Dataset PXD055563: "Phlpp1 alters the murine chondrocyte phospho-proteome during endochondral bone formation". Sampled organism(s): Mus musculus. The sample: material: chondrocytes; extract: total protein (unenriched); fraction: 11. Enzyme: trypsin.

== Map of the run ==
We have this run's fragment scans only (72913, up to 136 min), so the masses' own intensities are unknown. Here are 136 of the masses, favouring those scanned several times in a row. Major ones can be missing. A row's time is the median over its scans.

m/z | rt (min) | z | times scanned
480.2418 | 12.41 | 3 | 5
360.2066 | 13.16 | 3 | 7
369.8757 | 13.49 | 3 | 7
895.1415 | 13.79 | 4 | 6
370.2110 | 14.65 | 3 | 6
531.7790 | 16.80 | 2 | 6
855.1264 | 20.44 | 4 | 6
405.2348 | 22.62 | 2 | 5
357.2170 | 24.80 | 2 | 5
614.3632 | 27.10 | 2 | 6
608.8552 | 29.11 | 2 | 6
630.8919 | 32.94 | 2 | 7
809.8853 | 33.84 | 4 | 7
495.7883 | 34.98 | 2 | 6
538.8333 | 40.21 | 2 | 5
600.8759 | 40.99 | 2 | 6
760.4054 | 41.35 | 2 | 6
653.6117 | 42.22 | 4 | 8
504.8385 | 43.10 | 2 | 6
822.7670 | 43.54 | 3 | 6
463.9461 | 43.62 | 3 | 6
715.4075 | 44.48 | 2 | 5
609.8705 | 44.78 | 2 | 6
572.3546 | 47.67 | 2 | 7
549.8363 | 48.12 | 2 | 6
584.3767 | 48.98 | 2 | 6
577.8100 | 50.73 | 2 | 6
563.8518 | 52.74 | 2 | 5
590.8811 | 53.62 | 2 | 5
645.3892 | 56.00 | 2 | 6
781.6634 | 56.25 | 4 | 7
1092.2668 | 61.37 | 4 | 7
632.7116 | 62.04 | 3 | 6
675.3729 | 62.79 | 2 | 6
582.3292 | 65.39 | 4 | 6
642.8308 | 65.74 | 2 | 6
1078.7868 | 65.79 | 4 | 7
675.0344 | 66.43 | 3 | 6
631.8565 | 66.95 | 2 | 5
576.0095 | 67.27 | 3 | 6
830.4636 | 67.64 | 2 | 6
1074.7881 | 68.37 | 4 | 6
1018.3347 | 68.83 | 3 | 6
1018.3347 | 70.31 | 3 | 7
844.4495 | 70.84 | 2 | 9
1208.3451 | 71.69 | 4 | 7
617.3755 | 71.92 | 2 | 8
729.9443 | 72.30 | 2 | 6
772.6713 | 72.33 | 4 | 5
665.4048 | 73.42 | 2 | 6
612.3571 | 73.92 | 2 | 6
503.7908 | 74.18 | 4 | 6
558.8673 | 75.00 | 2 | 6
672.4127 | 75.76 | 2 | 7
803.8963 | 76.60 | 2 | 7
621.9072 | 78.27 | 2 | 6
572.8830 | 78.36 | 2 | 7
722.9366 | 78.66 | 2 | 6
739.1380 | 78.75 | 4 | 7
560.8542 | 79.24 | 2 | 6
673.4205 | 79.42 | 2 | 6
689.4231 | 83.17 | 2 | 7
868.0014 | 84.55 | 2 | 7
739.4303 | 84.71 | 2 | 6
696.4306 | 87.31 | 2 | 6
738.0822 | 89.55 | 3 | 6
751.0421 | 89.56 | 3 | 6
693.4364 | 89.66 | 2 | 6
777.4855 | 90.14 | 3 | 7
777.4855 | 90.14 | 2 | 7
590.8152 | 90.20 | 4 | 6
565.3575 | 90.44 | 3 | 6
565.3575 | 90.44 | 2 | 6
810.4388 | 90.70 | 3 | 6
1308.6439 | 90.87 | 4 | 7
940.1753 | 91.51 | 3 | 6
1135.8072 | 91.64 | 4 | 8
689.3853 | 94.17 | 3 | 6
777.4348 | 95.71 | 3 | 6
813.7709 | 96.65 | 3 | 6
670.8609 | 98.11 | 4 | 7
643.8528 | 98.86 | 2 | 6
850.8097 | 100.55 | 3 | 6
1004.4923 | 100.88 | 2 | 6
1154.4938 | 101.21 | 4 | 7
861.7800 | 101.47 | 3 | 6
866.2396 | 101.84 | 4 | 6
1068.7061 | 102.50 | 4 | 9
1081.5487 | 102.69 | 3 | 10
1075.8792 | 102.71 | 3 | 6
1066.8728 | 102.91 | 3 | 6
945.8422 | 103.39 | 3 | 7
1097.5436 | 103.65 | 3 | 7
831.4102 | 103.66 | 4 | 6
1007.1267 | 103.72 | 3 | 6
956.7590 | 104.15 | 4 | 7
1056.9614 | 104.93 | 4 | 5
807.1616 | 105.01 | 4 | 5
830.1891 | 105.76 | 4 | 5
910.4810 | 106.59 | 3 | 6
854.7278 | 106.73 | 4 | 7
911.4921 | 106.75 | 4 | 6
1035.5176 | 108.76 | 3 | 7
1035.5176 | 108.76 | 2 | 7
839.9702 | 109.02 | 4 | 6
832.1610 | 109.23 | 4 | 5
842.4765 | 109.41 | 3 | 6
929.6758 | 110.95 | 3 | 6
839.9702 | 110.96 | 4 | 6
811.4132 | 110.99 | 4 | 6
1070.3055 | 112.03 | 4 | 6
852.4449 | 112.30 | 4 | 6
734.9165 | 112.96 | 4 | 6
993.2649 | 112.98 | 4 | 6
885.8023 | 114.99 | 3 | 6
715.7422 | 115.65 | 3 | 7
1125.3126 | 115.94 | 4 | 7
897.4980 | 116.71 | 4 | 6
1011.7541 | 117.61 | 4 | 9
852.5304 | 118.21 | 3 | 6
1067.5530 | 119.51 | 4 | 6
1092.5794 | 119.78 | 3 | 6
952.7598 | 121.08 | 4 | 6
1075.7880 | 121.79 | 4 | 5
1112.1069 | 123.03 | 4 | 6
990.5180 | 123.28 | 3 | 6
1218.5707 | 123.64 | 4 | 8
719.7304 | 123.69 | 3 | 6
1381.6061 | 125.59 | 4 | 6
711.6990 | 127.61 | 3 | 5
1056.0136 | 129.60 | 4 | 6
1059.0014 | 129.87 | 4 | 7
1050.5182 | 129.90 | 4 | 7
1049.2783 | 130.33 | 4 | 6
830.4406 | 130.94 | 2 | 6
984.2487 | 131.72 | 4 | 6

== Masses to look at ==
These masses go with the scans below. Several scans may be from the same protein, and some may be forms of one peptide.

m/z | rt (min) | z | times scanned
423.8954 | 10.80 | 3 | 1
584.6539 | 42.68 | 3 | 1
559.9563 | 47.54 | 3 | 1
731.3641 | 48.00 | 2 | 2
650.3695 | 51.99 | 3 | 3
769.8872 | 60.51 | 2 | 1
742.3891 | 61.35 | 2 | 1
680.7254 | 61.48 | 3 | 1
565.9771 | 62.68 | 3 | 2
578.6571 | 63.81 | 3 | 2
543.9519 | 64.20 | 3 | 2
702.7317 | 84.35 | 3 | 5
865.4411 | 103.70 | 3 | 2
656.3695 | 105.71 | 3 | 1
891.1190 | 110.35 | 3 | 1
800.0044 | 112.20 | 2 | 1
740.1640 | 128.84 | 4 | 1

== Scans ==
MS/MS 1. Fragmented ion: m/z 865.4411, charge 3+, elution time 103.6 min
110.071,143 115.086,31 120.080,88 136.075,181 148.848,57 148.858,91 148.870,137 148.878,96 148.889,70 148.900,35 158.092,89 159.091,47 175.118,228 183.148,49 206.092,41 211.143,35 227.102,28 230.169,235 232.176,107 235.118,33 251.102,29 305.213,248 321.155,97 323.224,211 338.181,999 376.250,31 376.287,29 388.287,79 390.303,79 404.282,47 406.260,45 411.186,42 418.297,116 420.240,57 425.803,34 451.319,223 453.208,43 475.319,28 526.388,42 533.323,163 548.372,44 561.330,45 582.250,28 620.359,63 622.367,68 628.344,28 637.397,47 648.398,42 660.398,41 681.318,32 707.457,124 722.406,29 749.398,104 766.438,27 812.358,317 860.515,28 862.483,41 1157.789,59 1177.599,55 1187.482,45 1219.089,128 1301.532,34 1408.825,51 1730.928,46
Assignment: (tmtpro)-LDSELK(tmtpro)NMQDMVEDYR (prob. 0.99)
From: Keratin, type II cytoskeletal 1 (KRT1, P04264, Homo sapiens) (or a close relative), a common contaminant
Identified fragments: imm(Y) 136.075; y(1)-NH3 158.092; y(1) 175.118; whole tag 305.213; y(2)-NH3 321.155; y(2) 338.181; a(1) 390.303; b(1) 418.297; y(3) 453.208; b(2) 533.323; y(4) 582.250; b(3) 620.359; y(5) 681.318; b(4) 749.398; y(6) 812.358; b(5) 862.483; b(7) 1408.825

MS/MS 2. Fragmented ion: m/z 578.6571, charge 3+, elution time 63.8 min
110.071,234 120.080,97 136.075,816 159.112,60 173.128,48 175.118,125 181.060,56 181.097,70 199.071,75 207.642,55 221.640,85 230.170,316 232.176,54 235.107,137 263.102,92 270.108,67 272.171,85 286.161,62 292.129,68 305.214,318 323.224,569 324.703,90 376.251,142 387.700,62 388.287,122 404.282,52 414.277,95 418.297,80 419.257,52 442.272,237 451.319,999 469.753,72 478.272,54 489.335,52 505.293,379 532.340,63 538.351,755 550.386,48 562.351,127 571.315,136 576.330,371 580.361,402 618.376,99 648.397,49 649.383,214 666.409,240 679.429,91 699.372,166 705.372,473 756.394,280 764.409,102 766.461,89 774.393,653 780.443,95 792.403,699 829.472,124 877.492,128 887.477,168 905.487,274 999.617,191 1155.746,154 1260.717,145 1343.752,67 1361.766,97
Assignment: (tmtpro)-AEAESLYQSK(tmtpro) (prob. 0.99)
From: Keratin, type II cytoskeletal 1 (KRT1, P04264, Homo sapiens) (or a close relative), a common contaminant
Identified fragments: imm(Y) 136.075; internal YQ 292.129; whole tag 305.214; y(3)-H2O^2 324.703; b(1) 376.251; y(1) 451.319; b(2) 505.293; y(2) 538.351; b(3) 576.330; y(3)-H2O 648.397; y(3)-NH3 649.383; y(3) 666.409; b(4) 705.372; a(5) 764.409; b(5)-H2O 774.393; b(5) 792.403; y(4) 829.472; a(6) 877.492; b(6)-H2O 887.477; b(6) 905.487

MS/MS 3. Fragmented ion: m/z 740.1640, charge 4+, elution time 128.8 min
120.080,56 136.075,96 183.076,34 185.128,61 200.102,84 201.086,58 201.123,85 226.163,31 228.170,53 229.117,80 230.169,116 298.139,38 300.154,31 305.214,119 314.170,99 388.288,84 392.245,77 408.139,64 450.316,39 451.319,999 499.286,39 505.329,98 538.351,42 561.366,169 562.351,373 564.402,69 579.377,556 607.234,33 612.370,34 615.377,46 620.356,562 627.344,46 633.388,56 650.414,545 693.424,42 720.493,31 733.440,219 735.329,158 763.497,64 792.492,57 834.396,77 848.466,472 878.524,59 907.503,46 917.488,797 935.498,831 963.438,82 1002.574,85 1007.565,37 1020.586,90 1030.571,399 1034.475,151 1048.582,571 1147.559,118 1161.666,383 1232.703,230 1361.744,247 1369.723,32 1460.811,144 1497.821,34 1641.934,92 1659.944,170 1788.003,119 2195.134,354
Assignment: SLDLDSIIAEVK(tmtpro)AQYEDIAQK(tmtpro) (prob. 0.99)
From: Keratin, type II cytoskeletal 1 (KRT1, P04264, Homo sapiens) (or a close relative), a common contaminant
Identified fragments: imm(Y) 136.075; b(2) 201.123; y(1)^2 226.163; b(3)-H2O 298.139; internal AEV 300.154; whole tag 305.214; internal IAE 314.170; internal YED 408.139; y(1) 451.319; y(2)-H2O 561.366; y(2)-NH3 562.351; y(2) 579.377; y(3)-NH3 633.388; y(3) 650.414; y(4) 763.497; y(5) 878.524; y(6) 1007.565; y(9) 1369.723; b(13)-H2O 1641.934; b(13) 1659.944; b(14) 1788.003; b(17) 2195.134

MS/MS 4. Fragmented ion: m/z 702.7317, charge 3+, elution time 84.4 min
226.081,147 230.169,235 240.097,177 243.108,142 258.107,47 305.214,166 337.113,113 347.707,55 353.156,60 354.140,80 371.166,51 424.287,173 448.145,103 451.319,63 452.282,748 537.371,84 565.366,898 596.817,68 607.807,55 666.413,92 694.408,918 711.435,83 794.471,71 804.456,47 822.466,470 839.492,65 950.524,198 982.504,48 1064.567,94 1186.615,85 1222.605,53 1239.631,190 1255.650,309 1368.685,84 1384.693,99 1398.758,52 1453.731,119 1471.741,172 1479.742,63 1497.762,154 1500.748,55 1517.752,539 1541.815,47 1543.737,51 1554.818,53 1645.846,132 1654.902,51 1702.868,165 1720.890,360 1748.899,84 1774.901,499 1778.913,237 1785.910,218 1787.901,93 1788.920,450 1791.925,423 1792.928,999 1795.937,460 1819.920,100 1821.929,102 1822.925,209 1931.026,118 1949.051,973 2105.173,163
Assignment: no confident match

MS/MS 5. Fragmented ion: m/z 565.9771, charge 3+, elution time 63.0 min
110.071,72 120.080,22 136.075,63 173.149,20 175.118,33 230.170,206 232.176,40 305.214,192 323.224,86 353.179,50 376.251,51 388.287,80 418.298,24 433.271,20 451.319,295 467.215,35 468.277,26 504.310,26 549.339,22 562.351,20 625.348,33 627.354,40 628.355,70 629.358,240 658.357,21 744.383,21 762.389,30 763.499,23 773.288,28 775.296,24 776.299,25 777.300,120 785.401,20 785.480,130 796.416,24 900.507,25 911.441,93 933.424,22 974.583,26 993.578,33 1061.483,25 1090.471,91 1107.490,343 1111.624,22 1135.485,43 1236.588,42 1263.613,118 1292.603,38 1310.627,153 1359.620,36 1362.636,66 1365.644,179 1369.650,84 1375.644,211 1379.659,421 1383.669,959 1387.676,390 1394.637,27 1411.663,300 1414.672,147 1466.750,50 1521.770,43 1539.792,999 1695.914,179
Assignment: (tmtpro)-AQYEDIAQK(tmtpro), carrying a sodium ion in place of a proton (+21.982 Da) at an undetermined site (prob. 0.40); none of these (prob. 0.60)
From: Keratin, type II cytoskeletal 1 (KRT1, P04264, Homo sapiens) (or a close relative), a common contaminant, if the peptide is right
Identified fragments: imm(Y) 136.075; whole tag 305.214; b(1) 376.251; y(1) 451.319; b(2) 504.310; y(2)-NH3 562.351; y(4) 763.499; b(4) 796.416; y(5) 900.507; b(5) 933.424; prec 1695.914

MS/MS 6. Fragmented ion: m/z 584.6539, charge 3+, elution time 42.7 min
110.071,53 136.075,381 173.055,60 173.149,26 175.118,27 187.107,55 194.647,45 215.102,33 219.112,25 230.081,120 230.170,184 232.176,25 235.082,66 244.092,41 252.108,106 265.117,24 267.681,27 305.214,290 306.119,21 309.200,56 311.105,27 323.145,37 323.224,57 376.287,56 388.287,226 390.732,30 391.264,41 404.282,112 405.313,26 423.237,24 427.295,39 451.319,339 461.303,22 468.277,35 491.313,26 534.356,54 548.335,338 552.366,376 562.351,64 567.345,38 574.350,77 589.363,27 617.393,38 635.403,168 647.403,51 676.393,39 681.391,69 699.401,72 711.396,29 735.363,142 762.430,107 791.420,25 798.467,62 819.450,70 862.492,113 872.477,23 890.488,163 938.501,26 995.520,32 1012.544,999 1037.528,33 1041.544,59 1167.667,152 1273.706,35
Assignment: K(tmtpro)DVDGAYM(ox)TK(tmtpro) (prob. 0.95)
From: Keratin, type II cytoskeletal 1 (KRT1, P04264, Homo sapiens) (or a close relative), a common contaminant
Identified fragments: imm(Y) 136.075; internal DGA 244.092; y(2)-H2O^2 267.681; whole tag 305.214; a(1) 405.313; y(1) 451.319; y(2)-H2O 534.356; b(2) 548.335; y(2) 552.366; y(3)-CH4SO 635.403; b(3) 647.403; y(3)-H2O 681.391; y(3) 699.401; b(4) 762.430; y(4)-CH4SO 798.467; b(5) 819.450; a(6) 862.492; b(6)-H2O 872.477; b(6) 890.488; y(7)-CH4SO 1041.544

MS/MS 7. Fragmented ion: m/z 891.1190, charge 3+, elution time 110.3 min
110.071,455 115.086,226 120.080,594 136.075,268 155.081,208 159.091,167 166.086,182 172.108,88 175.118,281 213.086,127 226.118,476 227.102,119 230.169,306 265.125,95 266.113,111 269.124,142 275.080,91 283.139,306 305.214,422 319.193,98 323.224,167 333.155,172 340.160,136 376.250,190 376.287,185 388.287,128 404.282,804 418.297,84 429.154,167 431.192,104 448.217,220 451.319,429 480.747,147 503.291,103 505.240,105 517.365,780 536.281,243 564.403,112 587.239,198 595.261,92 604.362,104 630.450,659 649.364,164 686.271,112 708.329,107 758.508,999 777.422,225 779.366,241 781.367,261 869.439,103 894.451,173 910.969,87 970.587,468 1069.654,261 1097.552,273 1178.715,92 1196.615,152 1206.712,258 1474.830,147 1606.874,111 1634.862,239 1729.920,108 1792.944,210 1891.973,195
Assignment: (tmtpro)-VILQPDVHPGNC(cam)WAFQGPQGF (prob. 0.99)
From: SUN domain-containing protein 2 (Sun2, Q8BJS4)
Identified fragments: imm(H) 110.071; imm(F) 120.080; internal PG 155.081; imm(W) 159.091; y(1) 166.086; internal PD 213.086; internal QP 226.118; internal PGN 269.124; internal NC(cam) 275.080; internal QGP 283.139; whole tag 305.214; y(3)-H2O 333.155; internal GPQG 340.160; a(1) 376.287; b(1) 404.282; internal PGNC(cam) 429.154; y(4)-NH3 431.192; y(4) 448.217; y(5) 505.240; b(2) 517.365; b(3) 630.450; internal PGNC(cam)WA 686.271; b(4) 758.508; b(13)^2 910.969; b(6) 970.587; b(7) 1069.654; a(8) 1178.715; b(8) 1206.712; b(11) 1474.830; a(12) 1606.874; b(12) 1634.862; b(14) 1891.973

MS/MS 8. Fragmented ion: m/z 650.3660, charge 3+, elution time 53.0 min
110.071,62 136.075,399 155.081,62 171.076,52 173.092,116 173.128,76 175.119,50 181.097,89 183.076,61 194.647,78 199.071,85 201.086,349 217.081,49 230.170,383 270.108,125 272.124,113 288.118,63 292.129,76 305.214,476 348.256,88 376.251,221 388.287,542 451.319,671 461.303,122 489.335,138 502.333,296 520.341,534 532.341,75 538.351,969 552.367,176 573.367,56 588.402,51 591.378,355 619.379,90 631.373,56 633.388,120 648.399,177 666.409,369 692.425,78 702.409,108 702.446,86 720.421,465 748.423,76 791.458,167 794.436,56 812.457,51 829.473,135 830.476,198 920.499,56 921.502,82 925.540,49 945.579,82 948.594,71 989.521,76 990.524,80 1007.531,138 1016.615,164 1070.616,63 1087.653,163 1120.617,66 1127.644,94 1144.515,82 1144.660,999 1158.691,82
Compared with scan 2, this peptide measures about 215.13 Da heavier. Shared peaks include scan 2's y(1), y(2), y(3) and y(4). Shifted by that mass: that scan's b(1) to 591.378 (b(3) here), b(2) to 720.421 (b(4) here), b(3) to 791.458 (b(5) here), b(4) to 920.499 (b(6) here), b(5) to 1007.531 (b(7) here).
Assignment: SK(tmtpro)AEAESLYQSK(tmtpro) (prob. 0.99)
From: Keratin, type II cytoskeletal 1 (KRT1, P04264, Homo sapiens) (or a close relative), a common contaminant
Identified fragments: imm(Y) 136.075; internal AE-CO 173.092; internal AE-H2O 183.076; internal ES-H2O 199.071; internal AE 201.086; internal ES 217.081; internal AES-H2O 270.108; internal AEA 272.124; internal AES 288.118; internal YQ 292.129; whole tag 305.214; y(1) 451.319; b(2)-H2O 502.333; b(2) 520.341; y(2) 538.351; b(3)-H2O 573.367; b(3) 591.378; internal K(tmtpro)AE 633.388; y(3)-H2O 648.399; y(3) 666.409; a(4) 692.425; b(4)-H2O 702.409; b(4) 720.421; b(5) 791.458; y(4) 829.473; b(6) 920.499; b(7)-H2O 989.521; b(7)-H2O isotope 990.524; b(7) 1007.531; b(8) 1120.617

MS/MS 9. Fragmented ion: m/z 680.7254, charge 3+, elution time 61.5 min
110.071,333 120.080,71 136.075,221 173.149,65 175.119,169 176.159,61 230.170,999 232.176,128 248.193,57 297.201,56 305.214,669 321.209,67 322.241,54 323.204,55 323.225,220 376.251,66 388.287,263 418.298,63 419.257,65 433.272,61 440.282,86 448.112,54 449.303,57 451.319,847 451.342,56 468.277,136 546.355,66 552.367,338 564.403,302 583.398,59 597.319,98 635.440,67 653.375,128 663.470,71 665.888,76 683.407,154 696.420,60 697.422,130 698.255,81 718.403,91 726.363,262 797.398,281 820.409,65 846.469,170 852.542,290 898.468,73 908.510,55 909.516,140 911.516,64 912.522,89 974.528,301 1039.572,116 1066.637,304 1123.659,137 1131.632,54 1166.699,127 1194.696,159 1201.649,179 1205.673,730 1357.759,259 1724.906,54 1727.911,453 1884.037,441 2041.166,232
Assignment: (tmtpro)-K(tmtpro)DVDGAYMTK(tmtpro) (prob. 0.99)
From: Keratin, type II cytoskeletal 1 (KRT1, P04264, Homo sapiens) (or a close relative), a common contaminant
Identified fragments: imm(Y) 136.075; whole tag 305.214; y(1) 451.319; y(2) 552.367; y(3) 683.407; y(4) 846.469; b(2) 852.542; y(6) 974.528; b(4) 1066.637; b(5) 1123.659; a(6) 1166.699; b(6) 1194.696; b(7) 1357.759

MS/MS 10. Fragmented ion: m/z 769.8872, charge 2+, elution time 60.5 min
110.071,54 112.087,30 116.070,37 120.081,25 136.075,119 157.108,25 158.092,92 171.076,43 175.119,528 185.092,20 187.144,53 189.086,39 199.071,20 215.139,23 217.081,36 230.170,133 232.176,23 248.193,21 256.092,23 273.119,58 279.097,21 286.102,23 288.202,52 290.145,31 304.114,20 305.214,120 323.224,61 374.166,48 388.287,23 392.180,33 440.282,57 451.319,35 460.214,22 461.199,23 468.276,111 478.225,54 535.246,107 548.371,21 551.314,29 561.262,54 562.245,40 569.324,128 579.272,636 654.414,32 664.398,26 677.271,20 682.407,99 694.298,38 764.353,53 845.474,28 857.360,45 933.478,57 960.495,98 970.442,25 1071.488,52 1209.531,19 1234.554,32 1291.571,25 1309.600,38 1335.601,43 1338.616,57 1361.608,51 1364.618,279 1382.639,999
Assignment: (tmtpro)-YTIYDTSTDR (prob. 0.99)
From: Interferon-stimulated gene 20 kDa protein (Isg20, Q9JL16)
Identified fragments: imm(R-NH3) 112.087; imm(Y) 136.075; y(1)-H2O 157.108; y(1)-NH3 158.092; internal TS-H2O 171.076; y(1) 175.119; internal TI-CO 187.144; internal TS 189.086; internal DT-H2O 199.071; internal TI 215.139; internal DT 217.081; y(2)-NH3 273.119; internal YD 279.097; internal DTS-H2O 286.102; y(2) 290.145; internal DTS 304.114; whole tag 305.214; y(3)-NH3 374.166; internal IYD 392.180; a(1) 440.282; y(4)-H2O 460.214; y(4)-NH3 461.199; b(1) 468.276; y(4) 478.225; b(2)-H2O 551.314; y(5)-H2O 561.262; y(5)-NH3 562.245; b(2) 569.324; y(5) 579.272; a(3) 654.414; b(3)-H2O 664.398; y(6)-NH3 677.271; b(3) 682.407; y(6) 694.298; b(4) 845.474; y(7) 857.360; b(5) 960.495; y(8) 970.442; y(9) 1071.488

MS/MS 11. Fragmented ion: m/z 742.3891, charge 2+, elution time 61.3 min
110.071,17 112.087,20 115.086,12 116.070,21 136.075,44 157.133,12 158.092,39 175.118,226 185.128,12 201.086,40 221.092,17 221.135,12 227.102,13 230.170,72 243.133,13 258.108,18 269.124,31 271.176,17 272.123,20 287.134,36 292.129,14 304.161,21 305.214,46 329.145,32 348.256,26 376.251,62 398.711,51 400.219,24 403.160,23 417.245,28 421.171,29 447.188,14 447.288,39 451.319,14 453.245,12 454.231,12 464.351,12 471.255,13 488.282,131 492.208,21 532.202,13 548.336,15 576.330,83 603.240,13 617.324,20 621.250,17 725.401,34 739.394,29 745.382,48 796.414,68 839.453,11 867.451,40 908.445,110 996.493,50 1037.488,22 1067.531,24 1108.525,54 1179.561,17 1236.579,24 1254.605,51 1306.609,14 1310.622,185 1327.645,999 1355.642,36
Assignment: (tmtpro)-AAEYGAEALER (prob. 0.99)
From: Hemoglobin subunit alpha (HBA, P01966, Bos taurus) (or a close relative), a common contaminant
Identified fragments: imm(R-NH3) 112.087; imm(Y) 136.075; y(1)-NH3 158.092; y(1) 175.118; internal GAE 258.108; internal AEA 272.123; y(2)-NH3 287.134; internal YGA 292.129; y(2) 304.161; whole tag 305.214; internal GAEA 329.145; a(1) 348.256; b(1) 376.251; y(3)-NH3 400.219; y(3) 417.245; internal AEYG 421.171; b(2) 447.288; y(4)-NH3 471.255; y(4) 488.282; a(3) 548.336; b(3) 576.330; y(5) 617.324; b(4) 739.394; y(7) 745.382; b(5) 796.414; a(6) 839.453; b(6) 867.451; y(8) 908.445; b(7) 996.493; y(9) 1037.488; b(8) 1067.531; y(10) 1108.525

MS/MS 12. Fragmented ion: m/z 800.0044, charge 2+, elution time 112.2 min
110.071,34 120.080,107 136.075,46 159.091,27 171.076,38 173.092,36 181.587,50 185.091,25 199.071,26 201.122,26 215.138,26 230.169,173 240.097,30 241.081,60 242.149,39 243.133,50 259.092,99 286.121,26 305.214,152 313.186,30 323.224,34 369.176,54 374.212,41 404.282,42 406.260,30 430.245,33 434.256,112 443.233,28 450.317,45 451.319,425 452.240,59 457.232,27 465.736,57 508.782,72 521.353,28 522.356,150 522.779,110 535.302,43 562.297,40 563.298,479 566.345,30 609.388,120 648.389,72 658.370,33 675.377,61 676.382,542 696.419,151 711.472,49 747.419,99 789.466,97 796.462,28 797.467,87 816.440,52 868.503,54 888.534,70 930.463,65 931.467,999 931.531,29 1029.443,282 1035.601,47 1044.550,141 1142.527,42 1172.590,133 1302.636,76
Assignment: (tmtpro)-EEILVFIK(tmtpro) (prob. 0.99)
From: Geranylgeranyl transferase type-2 subunit beta (Rabggtb, P53612)
Identified fragments: imm(F) 120.080; whole tag 305.214; a(1) 406.260; b(1) 434.256; y(1) 451.319; a(2) 535.302; b(2) 563.298; a(3) 648.389; b(3)-H2O 658.370; b(3) 676.382; y(3) 711.472; b(4) 789.466; b(5) 888.534; b(6) 1035.601

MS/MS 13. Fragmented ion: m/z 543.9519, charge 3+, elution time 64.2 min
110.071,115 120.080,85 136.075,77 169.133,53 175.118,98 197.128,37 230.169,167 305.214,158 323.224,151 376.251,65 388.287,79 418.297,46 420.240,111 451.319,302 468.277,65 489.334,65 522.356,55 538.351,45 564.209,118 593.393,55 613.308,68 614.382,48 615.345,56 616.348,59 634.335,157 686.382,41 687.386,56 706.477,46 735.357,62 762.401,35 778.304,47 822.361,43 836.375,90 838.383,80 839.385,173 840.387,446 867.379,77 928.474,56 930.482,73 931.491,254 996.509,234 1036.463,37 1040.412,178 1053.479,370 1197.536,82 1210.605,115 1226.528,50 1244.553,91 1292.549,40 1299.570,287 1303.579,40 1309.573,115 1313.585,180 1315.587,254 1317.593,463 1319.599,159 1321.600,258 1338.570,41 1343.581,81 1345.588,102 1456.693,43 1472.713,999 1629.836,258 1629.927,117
Assignment: no confident match

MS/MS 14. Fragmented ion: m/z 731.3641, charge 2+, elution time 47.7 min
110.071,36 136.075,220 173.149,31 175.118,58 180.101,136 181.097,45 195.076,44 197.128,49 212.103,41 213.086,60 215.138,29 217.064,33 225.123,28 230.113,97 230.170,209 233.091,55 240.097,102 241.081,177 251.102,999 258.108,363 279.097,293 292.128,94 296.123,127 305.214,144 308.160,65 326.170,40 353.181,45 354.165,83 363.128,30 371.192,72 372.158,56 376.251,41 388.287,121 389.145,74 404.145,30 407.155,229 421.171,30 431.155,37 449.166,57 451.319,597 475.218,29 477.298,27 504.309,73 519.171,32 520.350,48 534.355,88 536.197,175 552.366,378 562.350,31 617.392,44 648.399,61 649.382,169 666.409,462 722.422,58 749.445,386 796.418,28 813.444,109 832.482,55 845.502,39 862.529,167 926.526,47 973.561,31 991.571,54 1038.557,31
Assignment: DYQELM(ox)NTK(tmtpro) (prob. 0.99)
From: Keratin, type II cytoskeletal 1 (KRT1, P04264, Homo sapiens) (or a close relative), a common contaminant
Identified fragments: imm(Y) 136.075; internal QE-CO 230.113; internal QE-H2O 240.097; a(2) 251.102; internal QE 258.108; b(2) 279.097; internal YQ 292.128; whole tag 305.214; internal QEL-H2O 353.181; internal QEL 371.192; b(3)-H2O 389.145; b(3) 407.155; internal YQE 421.171; y(1) 451.319; b(4)-NH3 519.171; y(2)-H2O 534.355; b(4) 536.197; y(2) 552.366; y(3)-H2O 648.399; y(3)-NH3 649.382; y(3) 666.409; y(4)-CH4SO 749.445; y(4)-NH3 796.418; y(4) 813.444; y(5)-CH4SO 862.529; y(5) 926.526; y(6)-CH4SO 991.571

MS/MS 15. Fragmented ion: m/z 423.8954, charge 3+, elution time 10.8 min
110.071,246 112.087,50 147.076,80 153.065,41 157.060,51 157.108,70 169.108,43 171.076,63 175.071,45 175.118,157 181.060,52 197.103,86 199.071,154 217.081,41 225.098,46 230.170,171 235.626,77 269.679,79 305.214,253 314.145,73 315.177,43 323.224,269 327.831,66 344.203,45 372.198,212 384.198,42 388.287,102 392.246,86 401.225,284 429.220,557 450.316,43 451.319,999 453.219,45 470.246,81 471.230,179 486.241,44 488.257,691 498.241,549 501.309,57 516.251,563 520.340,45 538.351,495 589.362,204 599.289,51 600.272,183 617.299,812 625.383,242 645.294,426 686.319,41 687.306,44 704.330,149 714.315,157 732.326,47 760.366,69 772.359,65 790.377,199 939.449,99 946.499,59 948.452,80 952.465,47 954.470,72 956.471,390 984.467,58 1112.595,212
Assignment: RGTGGSESSK(tmtpro) (prob. 0.99)
From: SUN domain-containing protein 2 (Sun2, Q8BJS4)
Identified fragments: imm(R-NH3) 112.087; internal SS-CO 147.076; internal SS-H2O 157.060; internal SS 175.071; b(2)-NH3 197.103; internal SE-H2O 199.071; internal SE 217.081; y(2)^2 269.679; whole tag 305.214; b(7)-H2O^2 314.145; b(3) 315.177; a(4) 344.203; b(4) 372.198; a(5) 401.225; b(5) 429.220; y(1) 451.319; a(6) 488.257; b(6)-H2O 498.241; b(6) 516.251; y(2)-H2O 520.340; y(2) 538.351; a(7) 617.299; y(3) 625.383; b(7) 645.294; a(8) 704.330; b(8)-H2O 714.315; b(8) 732.326

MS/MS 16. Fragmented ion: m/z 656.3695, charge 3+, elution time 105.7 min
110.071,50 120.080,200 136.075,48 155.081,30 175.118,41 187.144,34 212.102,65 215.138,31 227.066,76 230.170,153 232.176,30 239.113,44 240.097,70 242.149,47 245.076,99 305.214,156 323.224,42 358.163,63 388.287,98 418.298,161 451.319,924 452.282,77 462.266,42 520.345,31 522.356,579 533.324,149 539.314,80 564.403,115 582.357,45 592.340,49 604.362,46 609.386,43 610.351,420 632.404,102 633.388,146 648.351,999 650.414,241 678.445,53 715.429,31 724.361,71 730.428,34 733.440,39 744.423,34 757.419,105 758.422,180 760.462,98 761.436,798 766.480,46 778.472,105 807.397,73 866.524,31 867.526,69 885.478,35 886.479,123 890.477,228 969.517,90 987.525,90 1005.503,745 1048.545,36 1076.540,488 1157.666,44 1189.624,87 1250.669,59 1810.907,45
Assignment: (tmtpro)-LN(deam)DLEDALQQAK(tmtpro) (prob. 0.99)
From: Keratin, type II cytoskeletal 1 (KRT1, P04264, Homo sapiens) (or a close relative), a common contaminant
Identified fragments: internal ED-H2O 227.066; internal LQ 242.149; internal ED 245.076; whole tag 305.214; internal DLE 358.163; b(1) 418.298; y(1) 451.319; y(2) 522.356; b(2) 533.324; y(7)^2 539.314; y(3)-H2O 632.404; y(3)-NH3 633.388; b(3) 648.351; y(3) 650.414; a(4) 733.440; y(4)-H2O 760.462; b(4) 761.436; y(4) 778.472; b(5) 890.477; b(6) 1005.503; a(7) 1048.545; b(7) 1076.540; b(8) 1189.624

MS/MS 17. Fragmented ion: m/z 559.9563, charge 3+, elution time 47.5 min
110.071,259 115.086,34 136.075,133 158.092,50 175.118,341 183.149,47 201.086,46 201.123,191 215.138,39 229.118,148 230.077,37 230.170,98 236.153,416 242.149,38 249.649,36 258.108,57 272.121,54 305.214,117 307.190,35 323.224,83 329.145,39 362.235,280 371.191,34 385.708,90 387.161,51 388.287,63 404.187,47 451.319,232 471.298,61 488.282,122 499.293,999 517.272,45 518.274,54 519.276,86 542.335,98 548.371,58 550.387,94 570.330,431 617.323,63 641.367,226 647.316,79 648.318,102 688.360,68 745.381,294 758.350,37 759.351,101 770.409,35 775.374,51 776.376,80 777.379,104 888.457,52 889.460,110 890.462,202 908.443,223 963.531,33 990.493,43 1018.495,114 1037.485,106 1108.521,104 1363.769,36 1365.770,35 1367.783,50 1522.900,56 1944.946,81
Compared with scan 11, the neutral mass is about 194.08 Da heavier. Recurring here: scan 11's y(1), y(4), y(5), y(7), y(8), y(9) and y(10). Moved by the same mass: scan 11's b(1) to 570.330 (b(3) here), b(2) to 641.367 (b(4) here), b(3) to 770.409 (b(5) here), b(5) to 990.493 (b(7) here).
Assignment: (tmtpro)-GHAAEYGAEALER (prob. 0.99)
From: Hemoglobin subunit alpha (HBA, P01966, Bos taurus) (or a close relative), a common contaminant
Identified fragments: imm(H) 110.071; imm(Y) 136.075; y(1)-NH3 158.092; y(1) 175.118; internal AE 201.086; internal GAE 258.108; internal AAE 272.121; whole tag 305.214; internal GAEA 329.145; b(1) 362.235; b(5)^2 385.708; a(2) 471.298; y(4) 488.282; b(2) 499.293; a(3) 542.335; b(3) 570.330; y(5) 617.323; b(4) 641.367; y(6) 688.360; y(7) 745.381; b(5) 770.409; y(8) 908.443; b(7) 990.493; y(9) 1037.485; y(10) 1108.521

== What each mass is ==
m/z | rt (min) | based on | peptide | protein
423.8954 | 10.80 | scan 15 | RGTGGSESSK(tmtpro) | Sun2
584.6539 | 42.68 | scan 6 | K(tmtpro)DVDGAYM(ox)TK(tmtpro) | KRT1 of Homo sapiens (or a close relative), a contaminant
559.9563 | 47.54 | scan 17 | (tmtpro)-GHAAEYGAEALER | HBA of Bos taurus (or a close relative), a contaminant
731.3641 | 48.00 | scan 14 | DYQELM(ox)NTK(tmtpro) | KRT1 of Homo sapiens (or a close relative), a contaminant
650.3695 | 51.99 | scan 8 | SK(tmtpro)AEAESLYQSK(tmtpro) | KRT1 of Homo sapiens (or a close relative), a contaminant
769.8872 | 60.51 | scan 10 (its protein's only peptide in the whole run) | (tmtpro)-YTIYDTSTDR | Isg20 (rests on one peptide)
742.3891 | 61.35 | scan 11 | (tmtpro)-AAEYGAEALER | HBA of Bos taurus (or a close relative), a contaminant
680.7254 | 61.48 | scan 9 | (tmtpro)-K(tmtpro)DVDGAYMTK(tmtpro) | KRT1 of Homo sapiens (or a close relative), a contaminant
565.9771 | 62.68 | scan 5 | (tmtpro)-AQYEDIAQK(tmtpro) with a sodium ion in place of a proton (+21.982 Da); the site is not settled (only a guess) | KRT1 of Homo sapiens (or a close relative), a contaminant, if the peptide is right
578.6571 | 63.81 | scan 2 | (tmtpro)-AEAESLYQSK(tmtpro) | KRT1 of Homo sapiens (or a close relative), a contaminant
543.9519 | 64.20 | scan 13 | unassigned | -
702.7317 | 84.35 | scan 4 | unassigned | -
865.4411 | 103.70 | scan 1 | (tmtpro)-LDSELK(tmtpro)NMQDMVEDYR | KRT1 of Homo sapiens (or a close relative), a contaminant
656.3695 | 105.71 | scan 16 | (tmtpro)-LN(deam)DLEDALQQAK(tmtpro) | KRT1 of Homo sapiens (or a close relative), a contaminant
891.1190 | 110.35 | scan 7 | (tmtpro)-VILQPDVHPGNC(cam)WAFQGPQGF | Sun2
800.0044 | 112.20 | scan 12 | (tmtpro)-EEILVFIK(tmtpro) | Rabggtb
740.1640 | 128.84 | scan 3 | SLDLDSIIAEVK(tmtpro)AQYEDIAQK(tmtpro) | KRT1 of Homo sapiens (or a close relative), a contaminant

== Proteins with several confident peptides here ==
- Scans 1, 2, 3, 6, 8, 9, 14 and 16: 7 peptides of Keratin, type II cytoskeletal 1 (KRT1, P04264, Homo sapiens), a common contaminant. These scans cover residues 252-267, 289-298, 344-376, 444-455 and 464-472 of its 644 residues. Scan 5 may belong here too.
- Scans 7 and 15: 2 peptides of SUN domain-containing protein 2 (Sun2, Q8BJS4). These scans cover residues 115-124 and 604-624 of its 731 residues.
- Scans 11 and 17: 2 peptides of Hemoglobin subunit alpha (HBA, P01966, Bos taurus), a common contaminant. These scans cover residues 20-32 of its 142 residues.